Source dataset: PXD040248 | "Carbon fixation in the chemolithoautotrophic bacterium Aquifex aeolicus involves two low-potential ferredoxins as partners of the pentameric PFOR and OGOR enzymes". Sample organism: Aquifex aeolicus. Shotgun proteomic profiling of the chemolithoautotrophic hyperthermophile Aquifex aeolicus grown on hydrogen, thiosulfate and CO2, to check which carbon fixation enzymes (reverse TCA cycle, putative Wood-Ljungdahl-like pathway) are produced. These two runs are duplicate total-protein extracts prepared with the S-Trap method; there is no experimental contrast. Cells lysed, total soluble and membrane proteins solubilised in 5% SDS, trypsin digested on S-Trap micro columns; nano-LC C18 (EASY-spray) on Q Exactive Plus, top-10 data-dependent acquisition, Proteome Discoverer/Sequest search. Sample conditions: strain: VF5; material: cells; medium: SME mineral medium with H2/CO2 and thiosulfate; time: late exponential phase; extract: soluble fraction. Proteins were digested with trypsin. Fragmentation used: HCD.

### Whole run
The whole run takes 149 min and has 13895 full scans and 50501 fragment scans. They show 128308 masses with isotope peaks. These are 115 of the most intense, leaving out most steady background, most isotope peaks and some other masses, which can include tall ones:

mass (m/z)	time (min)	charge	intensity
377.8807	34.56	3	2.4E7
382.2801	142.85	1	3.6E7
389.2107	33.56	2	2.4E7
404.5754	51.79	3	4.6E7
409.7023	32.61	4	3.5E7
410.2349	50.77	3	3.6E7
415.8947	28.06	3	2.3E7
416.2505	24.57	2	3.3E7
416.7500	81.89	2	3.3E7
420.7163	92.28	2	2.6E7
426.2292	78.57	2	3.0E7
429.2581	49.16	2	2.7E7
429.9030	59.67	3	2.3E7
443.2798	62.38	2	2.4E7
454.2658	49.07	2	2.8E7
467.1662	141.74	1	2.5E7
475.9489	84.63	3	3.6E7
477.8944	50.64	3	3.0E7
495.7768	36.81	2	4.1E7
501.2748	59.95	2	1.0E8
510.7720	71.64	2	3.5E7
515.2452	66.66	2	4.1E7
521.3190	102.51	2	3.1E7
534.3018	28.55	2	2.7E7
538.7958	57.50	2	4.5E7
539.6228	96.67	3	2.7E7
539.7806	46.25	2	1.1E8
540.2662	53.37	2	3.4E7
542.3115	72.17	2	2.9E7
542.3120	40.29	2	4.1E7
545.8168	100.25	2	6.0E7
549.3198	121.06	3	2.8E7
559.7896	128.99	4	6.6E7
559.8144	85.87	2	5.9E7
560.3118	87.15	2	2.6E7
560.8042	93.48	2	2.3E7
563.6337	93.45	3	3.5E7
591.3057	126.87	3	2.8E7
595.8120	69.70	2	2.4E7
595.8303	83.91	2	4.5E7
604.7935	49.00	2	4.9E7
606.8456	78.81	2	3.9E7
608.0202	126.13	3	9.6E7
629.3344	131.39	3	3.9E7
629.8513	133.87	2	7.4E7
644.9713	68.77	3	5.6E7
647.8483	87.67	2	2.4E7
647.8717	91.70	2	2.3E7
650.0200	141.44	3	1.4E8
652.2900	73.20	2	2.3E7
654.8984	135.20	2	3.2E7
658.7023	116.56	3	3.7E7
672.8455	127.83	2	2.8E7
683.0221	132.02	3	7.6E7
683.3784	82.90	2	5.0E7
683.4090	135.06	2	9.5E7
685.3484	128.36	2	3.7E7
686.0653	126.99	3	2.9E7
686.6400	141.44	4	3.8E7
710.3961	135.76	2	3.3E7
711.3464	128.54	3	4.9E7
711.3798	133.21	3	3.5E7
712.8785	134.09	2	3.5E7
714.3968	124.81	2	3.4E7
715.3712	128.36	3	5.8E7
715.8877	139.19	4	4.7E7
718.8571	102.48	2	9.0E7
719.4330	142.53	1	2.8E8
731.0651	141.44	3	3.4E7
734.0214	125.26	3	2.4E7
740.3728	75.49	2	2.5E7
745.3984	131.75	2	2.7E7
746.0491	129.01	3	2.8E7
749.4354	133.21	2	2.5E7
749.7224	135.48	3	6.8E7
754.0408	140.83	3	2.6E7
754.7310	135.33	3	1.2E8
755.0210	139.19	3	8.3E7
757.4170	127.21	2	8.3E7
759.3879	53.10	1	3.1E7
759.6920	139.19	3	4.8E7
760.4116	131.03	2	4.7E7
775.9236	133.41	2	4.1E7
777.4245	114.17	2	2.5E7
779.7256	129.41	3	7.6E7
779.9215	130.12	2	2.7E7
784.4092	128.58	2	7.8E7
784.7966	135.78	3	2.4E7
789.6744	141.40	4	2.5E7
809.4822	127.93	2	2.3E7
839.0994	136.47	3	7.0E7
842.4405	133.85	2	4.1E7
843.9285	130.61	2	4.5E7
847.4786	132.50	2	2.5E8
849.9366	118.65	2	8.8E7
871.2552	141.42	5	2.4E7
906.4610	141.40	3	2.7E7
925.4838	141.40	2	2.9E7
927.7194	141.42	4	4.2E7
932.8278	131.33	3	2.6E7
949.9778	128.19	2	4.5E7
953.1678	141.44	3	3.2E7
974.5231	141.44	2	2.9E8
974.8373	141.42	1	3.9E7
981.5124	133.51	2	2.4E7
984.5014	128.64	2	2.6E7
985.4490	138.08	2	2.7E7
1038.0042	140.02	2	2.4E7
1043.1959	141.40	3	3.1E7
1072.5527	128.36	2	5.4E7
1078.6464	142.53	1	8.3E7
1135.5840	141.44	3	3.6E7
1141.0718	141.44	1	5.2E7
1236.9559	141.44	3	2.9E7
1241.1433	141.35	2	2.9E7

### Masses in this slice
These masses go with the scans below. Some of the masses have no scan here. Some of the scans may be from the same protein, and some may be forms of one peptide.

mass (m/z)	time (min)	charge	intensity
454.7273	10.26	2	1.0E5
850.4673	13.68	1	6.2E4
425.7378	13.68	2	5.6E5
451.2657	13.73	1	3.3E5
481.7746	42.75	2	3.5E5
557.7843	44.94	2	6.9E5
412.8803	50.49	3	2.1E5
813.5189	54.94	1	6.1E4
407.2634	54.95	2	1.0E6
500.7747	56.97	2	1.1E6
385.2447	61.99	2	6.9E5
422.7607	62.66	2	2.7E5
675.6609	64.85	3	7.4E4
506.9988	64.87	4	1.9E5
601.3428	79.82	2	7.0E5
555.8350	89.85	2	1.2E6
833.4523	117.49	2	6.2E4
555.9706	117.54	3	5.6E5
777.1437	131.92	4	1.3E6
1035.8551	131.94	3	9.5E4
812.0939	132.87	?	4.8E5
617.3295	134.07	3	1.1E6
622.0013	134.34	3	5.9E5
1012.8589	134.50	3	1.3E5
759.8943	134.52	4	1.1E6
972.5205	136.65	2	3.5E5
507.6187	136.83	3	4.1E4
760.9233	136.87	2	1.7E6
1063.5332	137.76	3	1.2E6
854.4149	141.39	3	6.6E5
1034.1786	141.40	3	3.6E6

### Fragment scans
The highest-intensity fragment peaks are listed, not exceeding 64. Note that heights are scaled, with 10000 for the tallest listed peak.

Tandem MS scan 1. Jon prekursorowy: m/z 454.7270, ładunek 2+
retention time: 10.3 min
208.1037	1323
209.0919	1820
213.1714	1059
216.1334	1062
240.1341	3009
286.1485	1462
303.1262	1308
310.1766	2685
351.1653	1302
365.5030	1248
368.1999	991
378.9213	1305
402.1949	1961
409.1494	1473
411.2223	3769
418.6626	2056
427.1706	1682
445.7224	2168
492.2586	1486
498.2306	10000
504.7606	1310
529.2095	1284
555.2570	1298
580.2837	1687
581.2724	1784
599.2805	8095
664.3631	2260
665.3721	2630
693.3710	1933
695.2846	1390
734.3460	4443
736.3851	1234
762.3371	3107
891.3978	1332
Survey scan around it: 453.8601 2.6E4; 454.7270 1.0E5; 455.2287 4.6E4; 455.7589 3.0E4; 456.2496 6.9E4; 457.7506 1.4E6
Identified fragments:
y2 +YK	310.1766
y3 +T	411.2223
b2 +RE	286.1485
b4 +PD	498.2306
b5 +T	599.2805
b6 +Y	762.3371
y6-H2O	734.3460
b5-H2O	581.2724
precursor-H2O++	445.7224
Match: REPDTYK (strong, 95%)

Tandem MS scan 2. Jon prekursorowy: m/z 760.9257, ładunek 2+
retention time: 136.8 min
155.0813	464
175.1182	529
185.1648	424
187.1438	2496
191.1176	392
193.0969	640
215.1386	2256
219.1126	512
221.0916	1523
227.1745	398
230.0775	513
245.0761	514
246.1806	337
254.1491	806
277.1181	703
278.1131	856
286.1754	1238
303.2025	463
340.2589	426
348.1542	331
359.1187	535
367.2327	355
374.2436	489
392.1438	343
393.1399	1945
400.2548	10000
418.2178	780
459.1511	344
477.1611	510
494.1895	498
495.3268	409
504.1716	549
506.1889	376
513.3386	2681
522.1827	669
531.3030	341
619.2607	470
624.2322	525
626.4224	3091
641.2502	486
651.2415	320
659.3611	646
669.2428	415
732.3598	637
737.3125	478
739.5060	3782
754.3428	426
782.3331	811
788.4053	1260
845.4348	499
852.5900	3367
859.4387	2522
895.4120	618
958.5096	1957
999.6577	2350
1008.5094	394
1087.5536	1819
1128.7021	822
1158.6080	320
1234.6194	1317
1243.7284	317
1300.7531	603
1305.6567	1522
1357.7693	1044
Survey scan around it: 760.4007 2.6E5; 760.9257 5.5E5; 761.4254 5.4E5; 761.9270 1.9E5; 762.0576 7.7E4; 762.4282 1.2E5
Identified fragments:
y2 +VK	246.1806
y3 +G	303.2025
y4 +P	400.2548
y5 +L	513.3386
y6 +I	626.4224
y7 +I	739.5060
y8 +L	852.5900
y9 +F	999.6577
y10 +E	1128.7021
y11 +D	1243.7284
y12 +G	1300.7531
y13 +G	1357.7693
b2 +YG	221.0916
b3 +G	278.1131
b4 +D	393.1399
b5 +E	522.1827
b7 +FL	782.3331
b8 +I	895.4120
b9 +I	1008.5094
y3-NH3	286.1754
b5-H2O	504.1716
b6-H2O	651.2415
a2	193.0969
a5	494.1895
a7	754.3428
int PG	155.0813
int LI	227.1745
int GGD	230.0775
int DE	245.0761
int PGV	254.1491
int EF	277.1181
int LII	340.2589
int GGDE	359.1187
int LPGV	367.2327
int FLI	374.2436
int DEF	392.1438
Match: YGGDEFLIILPGVK (strong, 90%)
Probably mixed in: TLAFEVAEQLGWR/2 at m/z 760.40, with y1 175.1182, b2 215.1386, y3 418.2178, y4 531.3030, y5 659.3611, y6 788.4053, y7 859.4387, y8 958.5096, y9 1087.5536, y10 1234.6194, y11 1305.6567

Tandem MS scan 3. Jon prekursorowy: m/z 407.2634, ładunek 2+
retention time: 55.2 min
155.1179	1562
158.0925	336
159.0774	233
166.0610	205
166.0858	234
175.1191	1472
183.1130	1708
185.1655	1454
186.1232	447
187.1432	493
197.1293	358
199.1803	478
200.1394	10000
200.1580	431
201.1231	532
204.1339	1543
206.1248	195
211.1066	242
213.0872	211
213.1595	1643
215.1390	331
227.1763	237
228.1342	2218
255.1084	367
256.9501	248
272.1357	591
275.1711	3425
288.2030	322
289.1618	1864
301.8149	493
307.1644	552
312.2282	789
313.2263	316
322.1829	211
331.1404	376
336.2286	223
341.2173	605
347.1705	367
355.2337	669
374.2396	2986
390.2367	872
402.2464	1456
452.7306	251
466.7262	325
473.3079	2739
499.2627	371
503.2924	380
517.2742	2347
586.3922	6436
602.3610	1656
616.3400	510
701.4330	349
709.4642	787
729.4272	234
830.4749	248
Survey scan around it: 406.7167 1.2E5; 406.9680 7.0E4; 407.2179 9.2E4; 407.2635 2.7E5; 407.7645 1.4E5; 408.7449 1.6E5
Identified fragments:
y2 +GK	204.1339
y3 +A	275.1711
y4 +V	374.2396
y5 +V	473.3079
y6 +L	586.3922
b2 +NI	228.1342
b3 +L	341.2173
y2-H2O	186.1232
b2-NH3	211.1066
a2	200.1394
a3	313.2263
int LV-CO	185.1655
int IL-CO	199.1803
int LV	213.1595
int IL	227.1763
int LVV	312.2282
Match: NILVVAGK (very strong, 99%)
Probably mixed in: NIHEGDKTLVDLNR/4 at m/z 406.72, with y1 175.1191, y2 289.1618, y3 402.2464, y4 517.2742, y5 616.3400, y6 729.4272, y7 830.4749

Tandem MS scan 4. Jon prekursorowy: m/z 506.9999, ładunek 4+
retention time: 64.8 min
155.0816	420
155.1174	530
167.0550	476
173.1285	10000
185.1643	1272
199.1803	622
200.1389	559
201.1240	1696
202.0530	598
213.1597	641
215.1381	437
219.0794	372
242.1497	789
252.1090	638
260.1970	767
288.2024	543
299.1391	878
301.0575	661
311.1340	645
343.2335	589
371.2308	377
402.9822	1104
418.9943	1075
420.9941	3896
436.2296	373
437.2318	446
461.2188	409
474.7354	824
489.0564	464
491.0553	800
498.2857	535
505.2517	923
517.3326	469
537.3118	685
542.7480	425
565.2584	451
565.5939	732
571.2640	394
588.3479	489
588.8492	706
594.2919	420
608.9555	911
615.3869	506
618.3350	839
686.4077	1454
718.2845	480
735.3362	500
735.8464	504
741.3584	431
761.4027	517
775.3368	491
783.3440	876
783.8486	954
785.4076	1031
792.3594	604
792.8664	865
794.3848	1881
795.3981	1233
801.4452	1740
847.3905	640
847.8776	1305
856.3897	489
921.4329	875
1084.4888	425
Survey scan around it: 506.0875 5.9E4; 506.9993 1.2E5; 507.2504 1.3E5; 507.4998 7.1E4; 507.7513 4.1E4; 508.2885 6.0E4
Identified fragments:
y2 +LK	260.1970
y4 +KE	517.3326
y6 +ED	761.4027
y7 +C[+57.0215]	921.4329
y7++	461.2188
y8 +Y	1084.4888
y8++	542.7480
y11++ +HTF	735.3362
y12++ +N	792.3594
y13++ +Q	856.3897
y13+++	571.2640
y14+++ +I	608.9555
b2 +TV	201.1240
y3-H2O	371.2308
y12-H2O++	783.3440
y12-NH3++	783.8486
y13-H2O++	847.3905
y13-NH3++	847.8776
a2	173.1285
y12++ iso1	792.8664
Match: TVIQNHTFYC[+57.0215]EDKELK (very strong, 99%)

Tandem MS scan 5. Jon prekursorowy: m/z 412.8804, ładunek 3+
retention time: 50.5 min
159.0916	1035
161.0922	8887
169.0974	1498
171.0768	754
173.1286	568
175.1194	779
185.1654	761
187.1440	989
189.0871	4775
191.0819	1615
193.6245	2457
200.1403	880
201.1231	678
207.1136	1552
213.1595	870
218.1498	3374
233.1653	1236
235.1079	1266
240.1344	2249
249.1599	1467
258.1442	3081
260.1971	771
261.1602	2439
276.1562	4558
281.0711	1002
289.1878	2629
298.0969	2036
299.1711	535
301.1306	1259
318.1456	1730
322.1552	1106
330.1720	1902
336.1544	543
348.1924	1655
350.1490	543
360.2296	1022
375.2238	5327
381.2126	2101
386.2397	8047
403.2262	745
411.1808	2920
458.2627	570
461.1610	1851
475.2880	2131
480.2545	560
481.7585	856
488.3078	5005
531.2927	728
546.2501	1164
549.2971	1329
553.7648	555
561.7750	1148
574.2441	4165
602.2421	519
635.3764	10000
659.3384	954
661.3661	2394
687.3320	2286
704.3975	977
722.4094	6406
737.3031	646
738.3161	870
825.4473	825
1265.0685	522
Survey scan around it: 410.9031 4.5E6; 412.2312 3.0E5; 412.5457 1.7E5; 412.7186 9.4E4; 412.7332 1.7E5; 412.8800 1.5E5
Identified fragments:
y2 +AK	218.1498
y3 +A	289.1878
y4 +P	386.2397
y4++	193.6245
y5 +Y	549.2971
y7 +YL	825.4473
y8++ +H	481.7585
y9++ +C[+57.0215]	561.7750
b3 +IC[+57.0215]H	411.1808
b4 +Y	574.2441
b5 +L	687.3320
y2-H2O	200.1403
y2-NH3	201.1231
a4	546.2501
int PAA	240.1344
int C[+57.0215]HY	461.1610
Match: IC[+57.0215]HYLYPAAK as its M+1 isotope (very strong, 99%)

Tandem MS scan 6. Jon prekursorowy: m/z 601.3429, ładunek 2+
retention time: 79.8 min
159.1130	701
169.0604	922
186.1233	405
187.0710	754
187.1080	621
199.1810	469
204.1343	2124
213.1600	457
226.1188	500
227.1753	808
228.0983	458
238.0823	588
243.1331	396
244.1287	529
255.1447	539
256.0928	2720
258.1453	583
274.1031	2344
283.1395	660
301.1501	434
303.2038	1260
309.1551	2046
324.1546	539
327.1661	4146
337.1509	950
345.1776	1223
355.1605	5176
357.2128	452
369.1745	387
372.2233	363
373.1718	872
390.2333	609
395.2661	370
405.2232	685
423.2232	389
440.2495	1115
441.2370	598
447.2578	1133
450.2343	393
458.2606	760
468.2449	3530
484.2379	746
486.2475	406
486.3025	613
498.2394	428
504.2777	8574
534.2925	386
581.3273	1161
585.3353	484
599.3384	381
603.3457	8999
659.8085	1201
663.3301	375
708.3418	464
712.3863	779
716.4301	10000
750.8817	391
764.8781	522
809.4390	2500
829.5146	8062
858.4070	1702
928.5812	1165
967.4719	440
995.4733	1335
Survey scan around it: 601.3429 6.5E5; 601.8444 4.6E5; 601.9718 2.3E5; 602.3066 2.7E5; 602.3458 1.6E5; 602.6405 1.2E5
Identified fragments:
y2 +GK	204.1343
y3 +V	303.2038
y4 +S	390.2333
y5 +G	447.2578
y6 +G	504.2777
y7 +V	603.3457
y8 +L	716.4301
y9 +L	829.5146
y10 +V	928.5812
b2 +EG	187.0710
b3 +S	274.1031
b4 +V	373.1718
b6 +LL	599.3384
y2-H2O	186.1233
y2-NH3	187.1080
y4-H2O	372.2233
y6-NH3++	244.1287
y7-H2O	585.3353
b2-H2O	169.0604
b3-H2O	256.0928
b4-H2O	355.1605
b5-H2O	468.2449
b6-H2O	581.3273
a4	345.1776
int LL-CO	199.1810
int VL	213.1600
int LL	227.1753
int VGGS	301.1501
int GSVL	357.2128
Match: EGSVLLVGGSVGK (very strong, 99%)
Probably mixed in: DRDPLFGGHPPEPIEK/3 at m/z 601.97, with y6 712.3863, y7 809.4390, b8 858.4070, b9 995.4733

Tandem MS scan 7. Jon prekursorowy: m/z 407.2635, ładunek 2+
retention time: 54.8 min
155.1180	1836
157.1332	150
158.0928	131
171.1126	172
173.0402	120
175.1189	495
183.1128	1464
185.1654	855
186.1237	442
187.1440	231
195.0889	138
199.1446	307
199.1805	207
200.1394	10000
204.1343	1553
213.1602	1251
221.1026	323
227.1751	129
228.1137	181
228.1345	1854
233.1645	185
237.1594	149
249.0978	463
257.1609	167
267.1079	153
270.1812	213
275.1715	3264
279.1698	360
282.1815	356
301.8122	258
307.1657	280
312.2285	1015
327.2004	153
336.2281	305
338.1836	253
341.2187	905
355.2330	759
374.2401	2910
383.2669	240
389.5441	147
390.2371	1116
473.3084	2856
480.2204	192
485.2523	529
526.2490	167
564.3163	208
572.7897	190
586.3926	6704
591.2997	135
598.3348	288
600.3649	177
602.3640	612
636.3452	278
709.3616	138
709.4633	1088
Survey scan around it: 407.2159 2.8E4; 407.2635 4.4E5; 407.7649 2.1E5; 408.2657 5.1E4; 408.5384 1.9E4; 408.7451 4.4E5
The same precursor as scan 3 and at about the same time. Recurring here: scan 3's b2, b3, y2, y3, y4, y5 and y6.
Identified fragments:
y2 +GK	204.1343
y3 +A	275.1715
y4 +V	374.2401
y5 +V	473.3084
y5++	237.1594
y6 +L	586.3926
b2 +NI	228.1345
b3 +L	341.2187
y2-H2O	186.1237
y3-H2O	257.1609
a2	200.1394
int VA	171.1126
int LV-CO	185.1654
int VV	199.1446
int IL-CO	199.1805
int LV	213.1602
int IL	227.1751
int VVA	270.1812
int LVV	312.2285
int VVAG	327.2004
int LVVA	383.2669
Match: NILVVAGK (very strong, 99%)

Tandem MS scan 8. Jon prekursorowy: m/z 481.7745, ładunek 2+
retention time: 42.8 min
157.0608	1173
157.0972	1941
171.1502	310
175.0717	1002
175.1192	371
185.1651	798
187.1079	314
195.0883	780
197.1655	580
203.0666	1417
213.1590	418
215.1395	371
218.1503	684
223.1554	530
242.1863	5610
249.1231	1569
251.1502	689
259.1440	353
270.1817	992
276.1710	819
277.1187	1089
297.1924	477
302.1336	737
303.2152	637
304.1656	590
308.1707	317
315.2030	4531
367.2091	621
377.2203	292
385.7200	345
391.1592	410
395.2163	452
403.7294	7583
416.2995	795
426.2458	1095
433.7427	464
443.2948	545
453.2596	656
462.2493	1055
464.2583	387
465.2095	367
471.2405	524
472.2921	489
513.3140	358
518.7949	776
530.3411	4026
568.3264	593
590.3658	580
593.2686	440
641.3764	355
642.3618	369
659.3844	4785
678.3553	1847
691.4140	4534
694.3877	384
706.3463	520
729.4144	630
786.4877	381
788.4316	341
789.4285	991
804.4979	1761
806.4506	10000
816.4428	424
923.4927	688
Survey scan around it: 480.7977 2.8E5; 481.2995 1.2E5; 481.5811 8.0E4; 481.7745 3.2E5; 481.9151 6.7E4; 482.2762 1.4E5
Identified fragments:
y2 +RK	303.2152
y3 +I	416.2995
y4 +N	530.3411
y5 +E	659.3844
y6 +F	806.4506
y6++	403.7294
y7++ +V	453.2596
b2 +GV	157.0972
b3 +F	304.1656
b7	816.4428
y4-NH3	513.3140
y5-H2O	641.3764
y5-NH3	642.3618
y6-NH3	789.4285
y6-NH3++	395.2163
a3	276.1710
int FE-CO	249.1231
int FE	277.1187
int FEN	391.1592
Match: GVFENIRK (very strong, 99%)

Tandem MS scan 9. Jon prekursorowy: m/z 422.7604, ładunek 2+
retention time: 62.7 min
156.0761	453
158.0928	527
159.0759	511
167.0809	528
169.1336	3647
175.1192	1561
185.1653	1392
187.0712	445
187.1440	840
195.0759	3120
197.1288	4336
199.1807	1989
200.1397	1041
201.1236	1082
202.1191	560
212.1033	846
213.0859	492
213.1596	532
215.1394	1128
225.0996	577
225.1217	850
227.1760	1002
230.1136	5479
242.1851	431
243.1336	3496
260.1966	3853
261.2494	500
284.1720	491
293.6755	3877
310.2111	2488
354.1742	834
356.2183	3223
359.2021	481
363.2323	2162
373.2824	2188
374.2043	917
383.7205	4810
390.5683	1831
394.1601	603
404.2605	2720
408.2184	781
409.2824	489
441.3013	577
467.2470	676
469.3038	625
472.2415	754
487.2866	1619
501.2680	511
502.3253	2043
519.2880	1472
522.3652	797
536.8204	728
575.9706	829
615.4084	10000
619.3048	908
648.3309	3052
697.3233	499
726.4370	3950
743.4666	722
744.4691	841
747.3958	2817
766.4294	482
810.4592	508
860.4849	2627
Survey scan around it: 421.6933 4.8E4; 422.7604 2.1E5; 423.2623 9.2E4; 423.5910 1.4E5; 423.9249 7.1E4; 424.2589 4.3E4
Identified fragments:
y2 +LK	260.1966
y3 +I	373.2824
y4 +E	502.3253
y5 +L	615.4084
y6 +Q	743.4666
b2 +TQ	230.1136
b4 +LE	472.2415
y2-H2O	242.1851
y6-NH3	726.4370
y6-H2O++	363.2323
b2-H2O	212.1033
b2-NH3	213.0859
a2	202.1191
int LEI	356.2183
int LEIL	469.3038
Match: TQLEILK (very strong, 99%)
Probably mixed in: VPVIIVEDTRK/3 at m/z 423.59, with b2 197.1288, y3 404.2605, b4 409.2824, y4 519.2880, b5 522.3652, y5 648.3309, y6 747.3958, y7 860.4849

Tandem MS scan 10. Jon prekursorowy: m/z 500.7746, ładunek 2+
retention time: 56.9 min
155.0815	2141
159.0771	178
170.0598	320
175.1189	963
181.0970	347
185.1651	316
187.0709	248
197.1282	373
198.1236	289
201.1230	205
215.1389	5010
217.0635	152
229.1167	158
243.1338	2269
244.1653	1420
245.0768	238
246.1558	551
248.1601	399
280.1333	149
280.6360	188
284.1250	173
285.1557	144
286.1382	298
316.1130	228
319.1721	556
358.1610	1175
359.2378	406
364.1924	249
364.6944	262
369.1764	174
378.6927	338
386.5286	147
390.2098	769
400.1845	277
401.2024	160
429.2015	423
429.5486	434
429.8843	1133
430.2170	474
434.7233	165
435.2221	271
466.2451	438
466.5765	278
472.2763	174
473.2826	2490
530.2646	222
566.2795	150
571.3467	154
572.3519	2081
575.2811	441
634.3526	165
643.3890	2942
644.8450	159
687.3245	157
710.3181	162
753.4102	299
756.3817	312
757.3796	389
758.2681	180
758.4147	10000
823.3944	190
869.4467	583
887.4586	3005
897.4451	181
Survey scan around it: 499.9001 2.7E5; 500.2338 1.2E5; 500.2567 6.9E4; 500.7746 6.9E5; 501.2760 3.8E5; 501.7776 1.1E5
Identified fragments:
y1 +R	175.1189
y2 +A	246.1558
y3 +I	359.2378
y4 +N	473.2826
y5 +V	572.3519
y6 +A	643.3890
y7 +D	758.4147
y8 +E	887.4586
b2 +LE	243.1338
b3 +D	358.1610
b4 +A	429.2015
y8-H2O	869.4467
a2	215.1389
a4	401.2024
int DA-CO	159.0771
int DA	187.0709
int ED	245.0768
int AVN	285.1557
int DAV	286.1382
int EDA	316.1130
int DAVN	400.1845
Match: LEDAVNIAR (very strong, 99%)

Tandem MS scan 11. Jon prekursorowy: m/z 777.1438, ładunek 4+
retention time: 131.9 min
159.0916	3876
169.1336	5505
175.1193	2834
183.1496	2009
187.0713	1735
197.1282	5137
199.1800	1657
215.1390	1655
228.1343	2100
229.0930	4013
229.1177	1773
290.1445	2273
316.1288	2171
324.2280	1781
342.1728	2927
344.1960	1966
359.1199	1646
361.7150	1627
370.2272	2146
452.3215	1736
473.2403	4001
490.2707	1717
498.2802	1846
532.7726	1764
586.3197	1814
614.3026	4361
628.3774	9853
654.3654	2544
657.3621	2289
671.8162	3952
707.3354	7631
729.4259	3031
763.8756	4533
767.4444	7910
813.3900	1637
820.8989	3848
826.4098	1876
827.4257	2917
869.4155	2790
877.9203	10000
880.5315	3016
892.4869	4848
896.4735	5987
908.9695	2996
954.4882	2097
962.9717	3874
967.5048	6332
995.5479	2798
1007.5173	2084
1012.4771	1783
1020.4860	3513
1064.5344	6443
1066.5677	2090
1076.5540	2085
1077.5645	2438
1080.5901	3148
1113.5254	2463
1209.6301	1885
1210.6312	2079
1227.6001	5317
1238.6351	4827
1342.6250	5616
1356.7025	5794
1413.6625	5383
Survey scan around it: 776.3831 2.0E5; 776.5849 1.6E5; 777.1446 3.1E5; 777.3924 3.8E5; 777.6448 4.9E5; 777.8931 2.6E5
Identified fragments:
y1 +R	175.1193
y2 +D	290.1445
y5 +PLK	628.3774
y6 +T	729.4259
y7 +Y	892.4869
y8 +D	1007.5173
y9 +G	1064.5344
y9++	532.7726
y10 +Y	1227.6001
y10++	614.3026
y11 +D	1342.6250
y11++	671.8162
y12 +A	1413.6625
y12++	707.3354
y13++ +L	763.8756
y14++ +N	820.8989
y15++ +N	877.9203
y17++ +GI	962.9717
y18++ +D	1020.4860
y20++ +DA	1113.5254
b2 +WE	316.1288
b5 +KPI	654.3654
b6 +L	767.4444
b7 +I	880.5315
b8 +D	995.5479
b8++	498.2802
b11 +ADG	1238.6351
int DA	187.0713
int IN	228.1343
int NN	229.0930
int ID	229.1177
int PIL	324.2280
int DADG	359.1199
int KPIL	452.3215
imm(W)	159.0916
Match: WEKPILIDADGINNLADYGDYTPLKDR (very strong, 99%)

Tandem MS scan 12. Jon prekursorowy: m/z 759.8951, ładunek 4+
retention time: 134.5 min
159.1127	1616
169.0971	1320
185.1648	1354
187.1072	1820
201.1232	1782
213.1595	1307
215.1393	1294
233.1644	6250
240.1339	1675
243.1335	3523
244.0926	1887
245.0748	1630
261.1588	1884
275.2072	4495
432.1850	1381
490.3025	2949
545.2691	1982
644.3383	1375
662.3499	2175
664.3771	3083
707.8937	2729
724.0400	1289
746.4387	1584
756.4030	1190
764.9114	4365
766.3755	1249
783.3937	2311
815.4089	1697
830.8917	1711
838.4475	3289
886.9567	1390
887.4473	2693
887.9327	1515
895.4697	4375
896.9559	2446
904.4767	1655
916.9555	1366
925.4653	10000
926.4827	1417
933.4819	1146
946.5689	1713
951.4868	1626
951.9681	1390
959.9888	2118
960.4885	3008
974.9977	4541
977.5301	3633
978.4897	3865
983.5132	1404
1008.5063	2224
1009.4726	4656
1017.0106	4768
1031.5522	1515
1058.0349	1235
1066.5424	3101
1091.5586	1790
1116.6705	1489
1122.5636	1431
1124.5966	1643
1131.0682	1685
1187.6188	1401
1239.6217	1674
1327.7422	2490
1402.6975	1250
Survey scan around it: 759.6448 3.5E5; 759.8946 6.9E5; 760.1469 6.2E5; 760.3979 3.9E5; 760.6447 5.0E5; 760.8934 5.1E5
Identified fragments:
y2 +KK	275.2072
y6	746.4387
y11	1327.7422
y11++	664.3771
y12++ +S	707.8937
y13++ +N	764.9114
y14++ +F	838.4475
y15++ +N	895.4697
y16++ +E	959.9888
y17++ +N	1017.0106
y18++ +V	1066.5424
y19++ +E	1131.0682
y20++ +L	1187.6188
b2 +VS	187.1072
b7	662.3499
b9 +LE	904.4767
y13-NH3++	756.4030
y15-NH3++	886.9567
y17-NH3++	1008.5063
y18-NH3++	1058.0349
y19-NH3++	1122.5636
b2-H2O	169.0971
b3-H2O	240.1339
b7-H2O	644.3383
a2	159.1127
int LE-CO	215.1393
int LE	243.1335
int NE	244.0926
y16++ iso1	960.4885
Match: VSASFGILEVNENFNSPEEILKEVDKK as its M+1 isotope (very strong, 99%)

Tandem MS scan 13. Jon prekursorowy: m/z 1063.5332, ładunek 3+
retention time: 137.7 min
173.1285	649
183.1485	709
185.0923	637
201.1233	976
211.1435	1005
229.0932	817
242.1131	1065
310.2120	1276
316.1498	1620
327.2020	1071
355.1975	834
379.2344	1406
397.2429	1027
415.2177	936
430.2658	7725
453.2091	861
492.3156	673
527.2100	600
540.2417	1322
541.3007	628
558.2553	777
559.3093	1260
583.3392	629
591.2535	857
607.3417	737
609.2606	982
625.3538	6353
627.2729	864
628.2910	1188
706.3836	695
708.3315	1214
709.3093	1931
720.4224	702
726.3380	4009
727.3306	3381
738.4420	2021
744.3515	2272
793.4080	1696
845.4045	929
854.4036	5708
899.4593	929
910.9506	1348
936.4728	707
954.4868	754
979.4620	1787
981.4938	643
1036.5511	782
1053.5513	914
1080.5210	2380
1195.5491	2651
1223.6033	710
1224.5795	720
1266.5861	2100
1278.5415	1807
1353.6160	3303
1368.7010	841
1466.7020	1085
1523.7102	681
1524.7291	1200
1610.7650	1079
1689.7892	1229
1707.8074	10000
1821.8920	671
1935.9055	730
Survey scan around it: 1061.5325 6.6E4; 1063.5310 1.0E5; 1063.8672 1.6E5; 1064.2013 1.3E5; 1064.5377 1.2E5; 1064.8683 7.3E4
Identified fragments:
y4	430.2658
y5 +E	559.3093
y6 +F	706.3836
y7 +S	793.4080
y10 +TGE	1080.5210
y11 +D	1195.5491
y12 +A	1266.5861
y13 +S	1353.6160
y14 +L	1466.7020
y15 +G	1523.7102
y16 +S	1610.7650
y17 +P	1707.8074
y17++	854.4036
y18++ +I	910.9506
y19 +D	1935.9055
b5	558.2553
b7 +SV	744.3515
b9 +PI	954.4868
b10 +V	1053.5513
b13 +SID	1368.7010
y5-H2O	541.3007
y17-H2O	1689.7892
y17-H2O++	845.4045
b4-H2O	453.2091
b5-H2O	540.2417
b6-H2O	627.2729
b7-H2O	726.3380
b7-NH3	727.3306
b9-H2O	936.4728
int SI-CO	173.1285
int PI-CO	183.1485
int PS	185.0923
int SI	201.1233
int PI	211.1435
int NN	229.0932
int PSG	242.1131
int VPI	310.2120
int SID	316.1498
int IPSG	355.1975
int SVPI	397.2429
int VSID	415.2177
int PIVSID	625.3538
Match: EINNSSVPIVSIDIPSGLSADTGESFEPSVK (very strong, 99%)

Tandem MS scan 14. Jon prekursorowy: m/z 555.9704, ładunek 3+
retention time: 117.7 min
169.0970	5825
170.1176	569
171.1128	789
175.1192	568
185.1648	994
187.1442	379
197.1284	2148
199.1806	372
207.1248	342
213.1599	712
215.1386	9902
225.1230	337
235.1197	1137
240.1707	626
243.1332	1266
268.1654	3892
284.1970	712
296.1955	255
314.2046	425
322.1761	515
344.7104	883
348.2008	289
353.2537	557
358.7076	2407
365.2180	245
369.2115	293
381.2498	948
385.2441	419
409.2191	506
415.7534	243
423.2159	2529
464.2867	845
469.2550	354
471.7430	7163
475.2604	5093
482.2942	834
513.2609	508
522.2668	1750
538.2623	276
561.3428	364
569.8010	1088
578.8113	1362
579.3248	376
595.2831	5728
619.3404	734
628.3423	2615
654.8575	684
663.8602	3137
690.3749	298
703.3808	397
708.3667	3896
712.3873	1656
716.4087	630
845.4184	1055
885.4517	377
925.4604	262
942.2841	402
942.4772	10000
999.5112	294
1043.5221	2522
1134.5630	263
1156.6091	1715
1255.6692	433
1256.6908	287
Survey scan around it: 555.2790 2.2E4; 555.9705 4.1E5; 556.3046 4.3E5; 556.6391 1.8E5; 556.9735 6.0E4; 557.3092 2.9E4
Identified fragments:
y1 +R	175.1192
y3 +FS	409.2191
y4 +E	538.2623
y5 +G	595.2831
y6 +I	708.3667
y7 +H	845.4184
y7++	423.2159
y8 +P	942.4772
y8++	471.7430
y9 +T	1043.5221
y9++	522.2668
y10 +L	1156.6091
y10++	578.8113
y11 +V	1255.6692
y11++	628.3423
y12++ +A	663.8602
y13++ +P	712.3873
y13+++	475.2604
b2 +EI	243.1332
y9-H2O++	513.2609
y10-H2O++	569.8010
y11-H2O++	619.3404
y12-H2O++	654.8575
y13-H2O++	703.3808
b2-H2O	225.1230
b3-H2O	322.1761
a2	215.1386
int PA	169.0970
int AV	171.1128
int VL-CO	185.1648
int PH-CO	207.1248
int VL	213.1599
int PH	235.1197
int PAV	268.1654
int AVL	284.1970
int VLT-H2O	296.1955
int VLT	314.2046
int PHI	348.2008
int IPAV	381.2498
int AVLT	385.2441
int PAVLT	482.2942
Match: EIPAVLTPHIGEFSR (very strong, 99%)

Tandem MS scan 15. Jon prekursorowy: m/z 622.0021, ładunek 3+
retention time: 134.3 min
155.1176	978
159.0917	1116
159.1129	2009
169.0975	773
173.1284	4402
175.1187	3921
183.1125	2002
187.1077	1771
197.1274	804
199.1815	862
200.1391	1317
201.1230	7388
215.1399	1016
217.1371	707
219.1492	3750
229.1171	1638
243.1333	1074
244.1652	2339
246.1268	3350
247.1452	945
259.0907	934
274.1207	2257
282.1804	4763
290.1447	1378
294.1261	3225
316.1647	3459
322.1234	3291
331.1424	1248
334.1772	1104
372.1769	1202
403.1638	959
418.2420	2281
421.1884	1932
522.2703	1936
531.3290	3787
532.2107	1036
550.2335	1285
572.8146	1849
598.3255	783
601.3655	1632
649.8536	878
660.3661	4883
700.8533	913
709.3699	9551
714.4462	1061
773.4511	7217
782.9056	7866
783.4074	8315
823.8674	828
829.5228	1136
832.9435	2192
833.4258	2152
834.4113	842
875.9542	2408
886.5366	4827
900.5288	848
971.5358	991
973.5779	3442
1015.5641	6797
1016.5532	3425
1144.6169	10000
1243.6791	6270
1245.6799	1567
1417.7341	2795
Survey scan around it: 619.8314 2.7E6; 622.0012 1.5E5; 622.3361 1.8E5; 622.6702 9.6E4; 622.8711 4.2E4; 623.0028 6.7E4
Identified fragments:
y1 +R	175.1187
y2 +D	290.1447
y3 +K	418.2420
y4 +L	531.3290
y5 +E	660.3661
y6 +L	773.4511
y7 +I	886.5366
y9 +EE	1144.6169
y9++	572.8146
y10 +V	1243.6791
y11 +C[+71.0371]	1417.7341
y11++	709.3699
y12++ +F	782.9056
y12+++	522.2703
y14++ +SV	875.9542
b2 +LS	201.1230
y11-NH3++	700.8533
b2-H2O	183.1125
b3-H2O	282.1804
a2	173.1284
int SV-CO	159.1129
int SV-H2O	169.0975
int SV	187.1077
int EI-CO	215.1399
int VF-CO	219.1492
int VE	229.1171
int EI	243.1333
int C[+71.0371]V-CO	246.1268
int VF	247.1452
int EE	259.0907
int C[+71.0371]V	274.1207
int FC[+71.0371]-CO	294.1261
int SVF-H2O	316.1647
int FC[+71.0371]	322.1234
int SVF	334.1772
int EEI	372.1769
int C[+71.0371]VE	403.1638
int VFC[+71.0371]	421.1884
int FC[+71.0371]VE	550.2335
y12++ iso1	783.4074
Match: LSVFC[+71.0371]VEEILELKDR (strong, 90%)

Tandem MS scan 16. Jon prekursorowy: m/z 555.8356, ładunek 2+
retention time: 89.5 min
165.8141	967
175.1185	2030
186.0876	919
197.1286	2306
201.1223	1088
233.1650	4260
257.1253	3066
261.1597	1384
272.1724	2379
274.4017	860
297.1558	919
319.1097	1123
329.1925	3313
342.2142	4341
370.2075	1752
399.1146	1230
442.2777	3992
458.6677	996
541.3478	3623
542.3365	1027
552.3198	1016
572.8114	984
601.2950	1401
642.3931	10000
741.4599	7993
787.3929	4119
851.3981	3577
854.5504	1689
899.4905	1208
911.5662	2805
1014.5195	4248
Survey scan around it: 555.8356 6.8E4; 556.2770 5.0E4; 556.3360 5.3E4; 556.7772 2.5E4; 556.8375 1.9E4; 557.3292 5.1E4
Identified fragments:
y1 +R	175.1185
y2 +P	272.1724
y4 +GI	442.2777
y5 +V	541.3478
y6 +T	642.3931
y7 +V	741.4599
y8 +L	854.5504
y9 +G	911.5662
b4	257.1253
b5 +L	370.2075
b7-H2O	552.3198
a5	342.2142
int GAG	186.0876
int VT	201.1223
Match: AGAGLVTVGIPR (very strong, 99%)

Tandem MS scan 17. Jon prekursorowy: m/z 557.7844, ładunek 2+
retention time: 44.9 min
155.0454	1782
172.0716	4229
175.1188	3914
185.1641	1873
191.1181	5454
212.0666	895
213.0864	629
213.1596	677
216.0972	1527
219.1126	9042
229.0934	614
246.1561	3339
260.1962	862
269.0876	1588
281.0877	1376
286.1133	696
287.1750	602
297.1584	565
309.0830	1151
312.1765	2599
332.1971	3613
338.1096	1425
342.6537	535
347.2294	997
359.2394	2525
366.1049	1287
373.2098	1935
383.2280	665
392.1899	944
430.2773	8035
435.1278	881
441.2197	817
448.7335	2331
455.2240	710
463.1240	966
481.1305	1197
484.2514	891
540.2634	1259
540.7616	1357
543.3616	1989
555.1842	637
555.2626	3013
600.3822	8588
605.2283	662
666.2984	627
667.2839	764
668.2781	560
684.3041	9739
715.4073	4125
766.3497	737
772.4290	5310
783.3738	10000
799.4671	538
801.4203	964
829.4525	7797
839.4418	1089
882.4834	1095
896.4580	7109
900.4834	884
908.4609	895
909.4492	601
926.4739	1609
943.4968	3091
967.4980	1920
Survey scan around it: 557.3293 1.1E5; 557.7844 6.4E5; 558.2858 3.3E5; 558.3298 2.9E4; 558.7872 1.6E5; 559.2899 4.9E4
Identified fragments:
y1 +R	175.1188
y2 +A	246.1561
y3 +L	359.2394
y4 +A	430.2773
y5 +L	543.3616
y6 +G	600.3822
y7 +D	715.4073
y8 +G	772.4290
y9 +G	829.4525
y10 +N	943.4968
b2 +GN	172.0716
b3 +N	286.1133
y10-NH3	926.4739
b2-NH3	155.0454
b3-NH3	269.0876
b7-NH3	555.1842
b8-H2O	667.2839
int NGG	229.0934
Match: GNNGGDGLALAR (very strong, 99%)
Probably mixed in: FALVENEHR/2 at m/z 557.79, with b2 219.1126, y2 312.1765, b3 332.1971, y3 441.2197, y4 555.2626, y5 684.3041, y6 783.3738, y7 896.4580, y8 967.4980

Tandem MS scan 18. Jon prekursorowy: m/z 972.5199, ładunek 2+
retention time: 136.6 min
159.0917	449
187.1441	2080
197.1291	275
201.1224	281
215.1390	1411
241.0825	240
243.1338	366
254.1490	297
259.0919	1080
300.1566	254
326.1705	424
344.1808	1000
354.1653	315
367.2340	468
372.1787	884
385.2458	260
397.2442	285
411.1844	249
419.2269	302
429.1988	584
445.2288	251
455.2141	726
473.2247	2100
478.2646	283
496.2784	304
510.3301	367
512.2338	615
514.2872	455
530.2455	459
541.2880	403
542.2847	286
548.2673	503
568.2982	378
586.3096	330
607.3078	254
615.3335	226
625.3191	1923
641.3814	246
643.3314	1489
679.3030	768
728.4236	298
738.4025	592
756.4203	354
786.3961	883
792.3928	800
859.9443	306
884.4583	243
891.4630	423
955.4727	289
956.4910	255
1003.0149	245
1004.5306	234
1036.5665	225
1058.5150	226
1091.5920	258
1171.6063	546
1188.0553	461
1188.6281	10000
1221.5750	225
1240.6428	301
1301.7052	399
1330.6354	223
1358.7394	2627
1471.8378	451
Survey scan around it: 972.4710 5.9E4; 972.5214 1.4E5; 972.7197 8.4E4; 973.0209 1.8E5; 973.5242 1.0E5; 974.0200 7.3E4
Identified fragments:
y4	419.2269
y5 +E	548.2673
y6 +M	679.3030
y7 +L	792.3928
y8 +V	891.4630
y9 +L	1004.5306
y10 +S	1091.5920
y11 +P	1188.6281
y12 +I	1301.7052
y13 +G	1358.7394
y14 +I	1471.8378
b2 +TI	215.1390
b3 +E	344.1808
b4 +E	473.2247
b5 +I	586.3096
b6 +G	643.3314
b7 +I	756.4203
y11-NH3	1171.6063
b2-H2O	197.1291
b3-H2O	326.1705
b4-H2O	455.2141
b5-H2O	568.2982
b6-H2O	625.3191
b7-H2O	738.4025
a2	187.1441
a4	445.2288
a6	615.3335
a7	728.4236
int SL	201.1224
int EE-H2O	241.0825
int IE	243.1338
int EE	259.0919
int EIG	300.1566
int IEE-H2O	354.1653
int IEE	372.1787
int PSLV	397.2442
int EEIG	429.1988
int PSLVL	510.3301
Match: TIEEIGIPSLVLMENASK (very strong, 99%)

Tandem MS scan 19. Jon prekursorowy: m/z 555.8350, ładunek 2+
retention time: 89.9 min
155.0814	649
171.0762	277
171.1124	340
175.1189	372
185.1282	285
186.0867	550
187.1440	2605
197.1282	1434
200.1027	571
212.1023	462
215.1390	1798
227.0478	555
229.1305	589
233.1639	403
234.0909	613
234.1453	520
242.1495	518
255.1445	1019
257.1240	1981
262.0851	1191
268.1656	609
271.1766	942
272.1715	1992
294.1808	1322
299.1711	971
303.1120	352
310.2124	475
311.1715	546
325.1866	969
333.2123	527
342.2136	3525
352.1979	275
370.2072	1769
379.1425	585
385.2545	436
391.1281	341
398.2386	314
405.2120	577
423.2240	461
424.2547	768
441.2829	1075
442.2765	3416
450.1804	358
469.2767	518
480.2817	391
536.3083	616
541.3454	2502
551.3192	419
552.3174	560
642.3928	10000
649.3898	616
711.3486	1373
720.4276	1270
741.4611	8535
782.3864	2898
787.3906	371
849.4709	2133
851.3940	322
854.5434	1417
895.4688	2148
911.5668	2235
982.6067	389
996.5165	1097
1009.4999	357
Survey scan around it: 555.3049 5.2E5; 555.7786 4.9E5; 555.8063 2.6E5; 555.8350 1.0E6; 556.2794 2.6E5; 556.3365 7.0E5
Same precursor as scan 16 and at about the same time. The peaks in common include scan 16's y1, y2, y4, y5, y6, y7, y8 and y9.
Identified fragments:
y1 +R	175.1189
y2 +P	272.1715
y3 +I	385.2545
y4 +G	442.2765
y5 +V	541.3454
y6 +T	642.3928
y7 +V	741.4611
y8 +L	854.5434
y9 +G	911.5668
y10 +A	982.6067
b3 +AGA	200.1027
b4 +G	257.1240
b5 +L	370.2072
b6 +V	469.2767
y2-NH3	255.1445
b5-H2O	352.1979
b7-H2O	552.3174
a4	229.1305
a5	342.2136
a6	441.2829
int GL	171.1124
int GAG	186.0867
int AGL	242.1495
int GIP	268.1656
int GAGL	299.1711
Match: AGAGLVTVGIPR (very strong, 99%)
Probably mixed in: ITIAC[+57.0215]AFVSK/2 at m/z 555.30, with b2 215.1390, y2 234.1453, y3 333.2123, y4 480.2817, y5 551.3192, y6 711.3486, y7 782.3864, y8 895.4688, y9 996.5165

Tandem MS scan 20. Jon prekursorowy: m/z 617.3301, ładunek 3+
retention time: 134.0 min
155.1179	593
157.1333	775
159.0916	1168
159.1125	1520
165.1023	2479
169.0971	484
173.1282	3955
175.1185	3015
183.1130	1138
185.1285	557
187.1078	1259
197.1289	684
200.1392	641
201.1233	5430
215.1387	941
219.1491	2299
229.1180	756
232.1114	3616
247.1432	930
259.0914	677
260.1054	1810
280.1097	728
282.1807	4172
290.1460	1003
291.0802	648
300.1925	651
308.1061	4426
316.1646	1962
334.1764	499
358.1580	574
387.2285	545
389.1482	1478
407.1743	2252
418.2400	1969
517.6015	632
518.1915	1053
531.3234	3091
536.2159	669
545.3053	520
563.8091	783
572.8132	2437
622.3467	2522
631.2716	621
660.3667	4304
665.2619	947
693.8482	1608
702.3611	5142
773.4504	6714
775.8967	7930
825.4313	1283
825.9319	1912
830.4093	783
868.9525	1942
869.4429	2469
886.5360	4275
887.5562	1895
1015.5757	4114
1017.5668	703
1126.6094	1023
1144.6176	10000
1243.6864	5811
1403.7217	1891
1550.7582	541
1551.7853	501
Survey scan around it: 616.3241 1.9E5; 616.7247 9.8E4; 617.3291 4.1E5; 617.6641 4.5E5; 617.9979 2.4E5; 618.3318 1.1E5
Against scan 15, this peptide measures about 14.02 Da lighter. The peaks in common include that scan's y3, y4, y5, y6, y7, y9, y9++ and y10. Moved by the same mass, divided by the ion's charge: that scan's y11 to 1403.7217, y11++ to 702.3611, y12++ to 775.8967, y12+++ to 517.6015, y14++ to 868.9525.
Identified fragments:
y1 +R	175.1185
y2 +D	290.1460
y3 +K	418.2400
y4 +L	531.3234
y5 +E	660.3667
y6 +L	773.4504
y6++	387.2285
y7 +I	886.5360
y8 +E	1015.5757
y9 +E	1144.6176
y9++	572.8132
y10 +V	1243.6864
y10++	622.3467
y11 +C[+57.0215]	1403.7217
y11++	702.3611
y12++ +F	775.8967
y12+++	517.6015
y13++ +V	825.4313
y14++ +S	868.9525
b2 +LS	201.1233
b3 +V	300.1925
y9-H2O	1126.6094
y9-H2O++	563.8091
y11-NH3++	693.8482
b2-H2O	183.1130
b3-H2O	282.1807
a2	173.1282
int SV-CO	159.1125
int SV-H2O	169.0971
int SV	187.1078
int VF-CO	219.1491
int VE	229.1180
int C[+57.0215]V-CO	232.1114
int VF	247.1432
int EE	259.0914
int C[+57.0215]V	260.1054
int FC[+57.0215]-CO	280.1097
int FC[+57.0215]	308.1061
int SVF-H2O	316.1646
int SVF	334.1764
int VEE	358.1580
int C[+57.0215]VE	389.1482
int VFC[+57.0215]	407.1743
int C[+57.0215]VEE	518.1915
int FC[+57.0215]VE	536.2159
y13++ iso1	825.9319
Match: LSVFC[+57.0215]VEEILELKDR (very strong, 99%)

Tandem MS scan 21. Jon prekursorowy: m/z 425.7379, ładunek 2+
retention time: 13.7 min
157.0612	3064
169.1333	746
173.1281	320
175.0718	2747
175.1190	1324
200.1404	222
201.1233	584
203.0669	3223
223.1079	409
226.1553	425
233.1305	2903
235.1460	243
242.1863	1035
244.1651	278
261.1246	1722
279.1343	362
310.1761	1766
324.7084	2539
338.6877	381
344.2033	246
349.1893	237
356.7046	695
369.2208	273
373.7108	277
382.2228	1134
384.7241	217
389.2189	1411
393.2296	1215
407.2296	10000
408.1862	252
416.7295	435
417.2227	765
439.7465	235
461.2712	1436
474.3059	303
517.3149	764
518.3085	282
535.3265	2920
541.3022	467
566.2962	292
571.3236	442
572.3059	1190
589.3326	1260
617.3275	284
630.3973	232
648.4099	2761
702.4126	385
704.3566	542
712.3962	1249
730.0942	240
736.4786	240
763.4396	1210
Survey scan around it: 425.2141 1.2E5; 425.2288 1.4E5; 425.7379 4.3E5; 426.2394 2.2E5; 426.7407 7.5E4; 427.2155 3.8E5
Identified fragments:
y2 +YK	310.1761
y3 +P	407.2296
y4 +K	535.3265
y5 +L	648.4099
y5++	324.7084
y6 +D	763.4396
y6++	382.2228
b2 +SD	203.0669
b5 +LKP	541.3022
b6 +Y	704.3566
y3-H2O	389.2189
y4-H2O	517.3149
y6-NH3++	373.7108
a2	175.0718
precursor-H2O++	416.7295
precursor-NH3++	417.2227
int KP	226.1553
int PY-CO	233.1305
int LK	242.1863
int PY	261.1246
Match: SDLKPYK (very strong, 99%)

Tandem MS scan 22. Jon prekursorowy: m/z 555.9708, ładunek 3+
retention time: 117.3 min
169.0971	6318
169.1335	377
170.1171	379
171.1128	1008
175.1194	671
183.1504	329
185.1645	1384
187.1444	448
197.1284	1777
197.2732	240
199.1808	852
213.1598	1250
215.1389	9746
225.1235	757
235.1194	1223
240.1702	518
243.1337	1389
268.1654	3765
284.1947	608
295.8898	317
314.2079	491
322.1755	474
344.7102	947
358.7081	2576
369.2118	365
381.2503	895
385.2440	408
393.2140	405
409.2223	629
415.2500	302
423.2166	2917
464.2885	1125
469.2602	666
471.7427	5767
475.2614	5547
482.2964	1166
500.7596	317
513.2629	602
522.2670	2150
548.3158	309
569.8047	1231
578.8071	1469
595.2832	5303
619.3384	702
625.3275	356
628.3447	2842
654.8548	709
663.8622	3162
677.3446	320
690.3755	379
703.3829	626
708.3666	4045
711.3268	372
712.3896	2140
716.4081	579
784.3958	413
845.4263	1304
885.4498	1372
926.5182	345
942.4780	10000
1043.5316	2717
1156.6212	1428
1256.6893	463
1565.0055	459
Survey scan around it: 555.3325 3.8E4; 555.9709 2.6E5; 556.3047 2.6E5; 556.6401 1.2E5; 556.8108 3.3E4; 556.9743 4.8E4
Same precursor as scan 14 and at about the same time. Shared peaks include scan 14's y9, y9++, y10, y10++, y11++, y12++, y13++ and y13+++.
Identified fragments:
y1 +R	175.1194
y3 +FS	409.2223
y5 +GE	595.2832
y6 +I	708.3666
y7 +H	845.4263
y7++	423.2166
y8 +P	942.4780
y8++	471.7427
y9 +T	1043.5316
y9++	522.2670
y10 +L	1156.6212
y10++	578.8071
y11++ +V	628.3447
y12++ +A	663.8622
y13++ +P	712.3896
y13+++	475.2614
b2 +EI	243.1337
y9-H2O++	513.2629
y10-H2O++	569.8047
y11-H2O++	619.3384
y12-H2O++	654.8548
y13-H2O++	703.3829
b2-H2O	225.1235
b3-H2O	322.1755
b4-H2O	393.2140
a2	215.1389
int PA	169.0971
int AV	171.1128
int VL-CO	185.1645
int VL	213.1598
int PH	235.1194
int PAV	268.1654
int AVL	284.1947
int VLT	314.2079
int IPAV	381.2503
int AVLT	385.2440
int PAVLT	482.2964
Match: EIPAVLTPHIGEFSR (very strong, 99%)

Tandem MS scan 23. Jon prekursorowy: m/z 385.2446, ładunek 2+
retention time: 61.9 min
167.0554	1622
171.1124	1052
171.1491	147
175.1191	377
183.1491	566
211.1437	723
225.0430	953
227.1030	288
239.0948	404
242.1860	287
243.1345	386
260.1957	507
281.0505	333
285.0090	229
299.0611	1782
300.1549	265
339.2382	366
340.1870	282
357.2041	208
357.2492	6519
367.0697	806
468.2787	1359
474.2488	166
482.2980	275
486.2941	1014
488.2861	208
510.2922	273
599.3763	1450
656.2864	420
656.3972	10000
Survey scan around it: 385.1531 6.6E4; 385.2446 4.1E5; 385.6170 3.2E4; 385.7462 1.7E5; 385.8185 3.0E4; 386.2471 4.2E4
Identified fragments:
y2 +LK	260.1957
y3 +P	357.2492
y4 +E	486.2941
y5 +I	599.3763
y6 +G	656.3972
b2 +IG	171.1124
b5 +IEP	510.2922
y2-H2O	242.1860
y3-H2O	339.2382
y4-H2O	468.2787
a5	482.2980
int PL-CO	183.1491
int PL	211.1437
int EP	227.1030
int IE	243.1345
int GIE	300.1549
int IEP	340.1870
Match: IGIEPLK (very strong, 99%)

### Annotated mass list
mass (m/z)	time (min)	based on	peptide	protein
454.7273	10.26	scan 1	REPDTYK	nnr
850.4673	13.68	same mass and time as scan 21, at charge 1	SDLKPYK	nnr
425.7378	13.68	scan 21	SDLKPYK	nnr
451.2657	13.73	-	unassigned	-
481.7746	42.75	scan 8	GVFENIRK	nnr
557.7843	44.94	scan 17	GNNGGDGLALAR	nnr
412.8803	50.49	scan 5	IC[+57.0215]HYLYPAAK as its M+1 isotope	nnr
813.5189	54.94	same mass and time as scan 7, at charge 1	NILVVAGK	nnr
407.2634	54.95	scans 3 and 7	NILVVAGK	nnr
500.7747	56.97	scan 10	LEDAVNIAR	diguanylate cyclase (O66912)
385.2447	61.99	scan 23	IGIEPLK	nnr
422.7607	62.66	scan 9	TQLEILK	nnr
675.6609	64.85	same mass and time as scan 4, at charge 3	TVIQNHTFYC[+57.0215]EDKELK	diguanylate cyclase (O66912)
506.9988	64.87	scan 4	TVIQNHTFYC[+57.0215]EDKELK	diguanylate cyclase (O66912)
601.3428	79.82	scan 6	EGSVLLVGGSVGK	nnr
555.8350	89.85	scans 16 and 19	AGAGLVTVGIPR	nnr
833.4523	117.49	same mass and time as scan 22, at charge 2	EIPAVLTPHIGEFSR	nnr
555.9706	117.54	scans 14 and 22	EIPAVLTPHIGEFSR	nnr
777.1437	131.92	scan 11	WEKPILIDADGINNLADYGDYTPLKDR	nnr
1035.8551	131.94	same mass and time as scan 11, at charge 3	WEKPILIDADGINNLADYGDYTPLKDR	nnr
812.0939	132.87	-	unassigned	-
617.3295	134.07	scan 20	LSVFC[+57.0215]VEEILELKDR	nnr
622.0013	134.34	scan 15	LSVFC[+71.0371]VEEILELKDR	nnr
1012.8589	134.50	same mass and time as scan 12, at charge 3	VSASFGILEVNENFNSPEEILKEVDKK as its M+1 isotope	diguanylate cyclase (O66912)
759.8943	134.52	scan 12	VSASFGILEVNENFNSPEEILKEVDKK as its M+1 isotope	diguanylate cyclase (O66912)
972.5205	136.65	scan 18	TIEEIGIPSLVLMENASK	nnr
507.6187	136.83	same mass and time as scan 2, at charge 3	YGGDEFLIILPGVK	diguanylate cyclase (O66912)
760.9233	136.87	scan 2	YGGDEFLIILPGVK	diguanylate cyclase (O66912)
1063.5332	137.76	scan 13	EINNSSVPIVSIDIPSGLSADTGESFEPSVK	nnr
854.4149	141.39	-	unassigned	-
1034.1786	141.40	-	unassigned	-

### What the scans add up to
- Scans 1, 3, 5, 6, 7, 8, 9, 11, 13, 14, 15, 16, 17, 18, 19, 20, 21, 22 and 23: 15 peptides of Bifunctional NAD(P)H-hydrate repair enzyme Nnr (nnr, O67377). These scans cover residues 16-41, 48-67, 91-97, 99-105, 139-169, 181-190, 218-231, 234-246, 260-271, 295-309 and 336-377 of its 499 residues.
- Scans 2, 4, 10 and 12: 4 peptides of diguanylate cyclase (aq_689, O66912). These scans cover residues 255-277 and 281-323 of its 336 residues.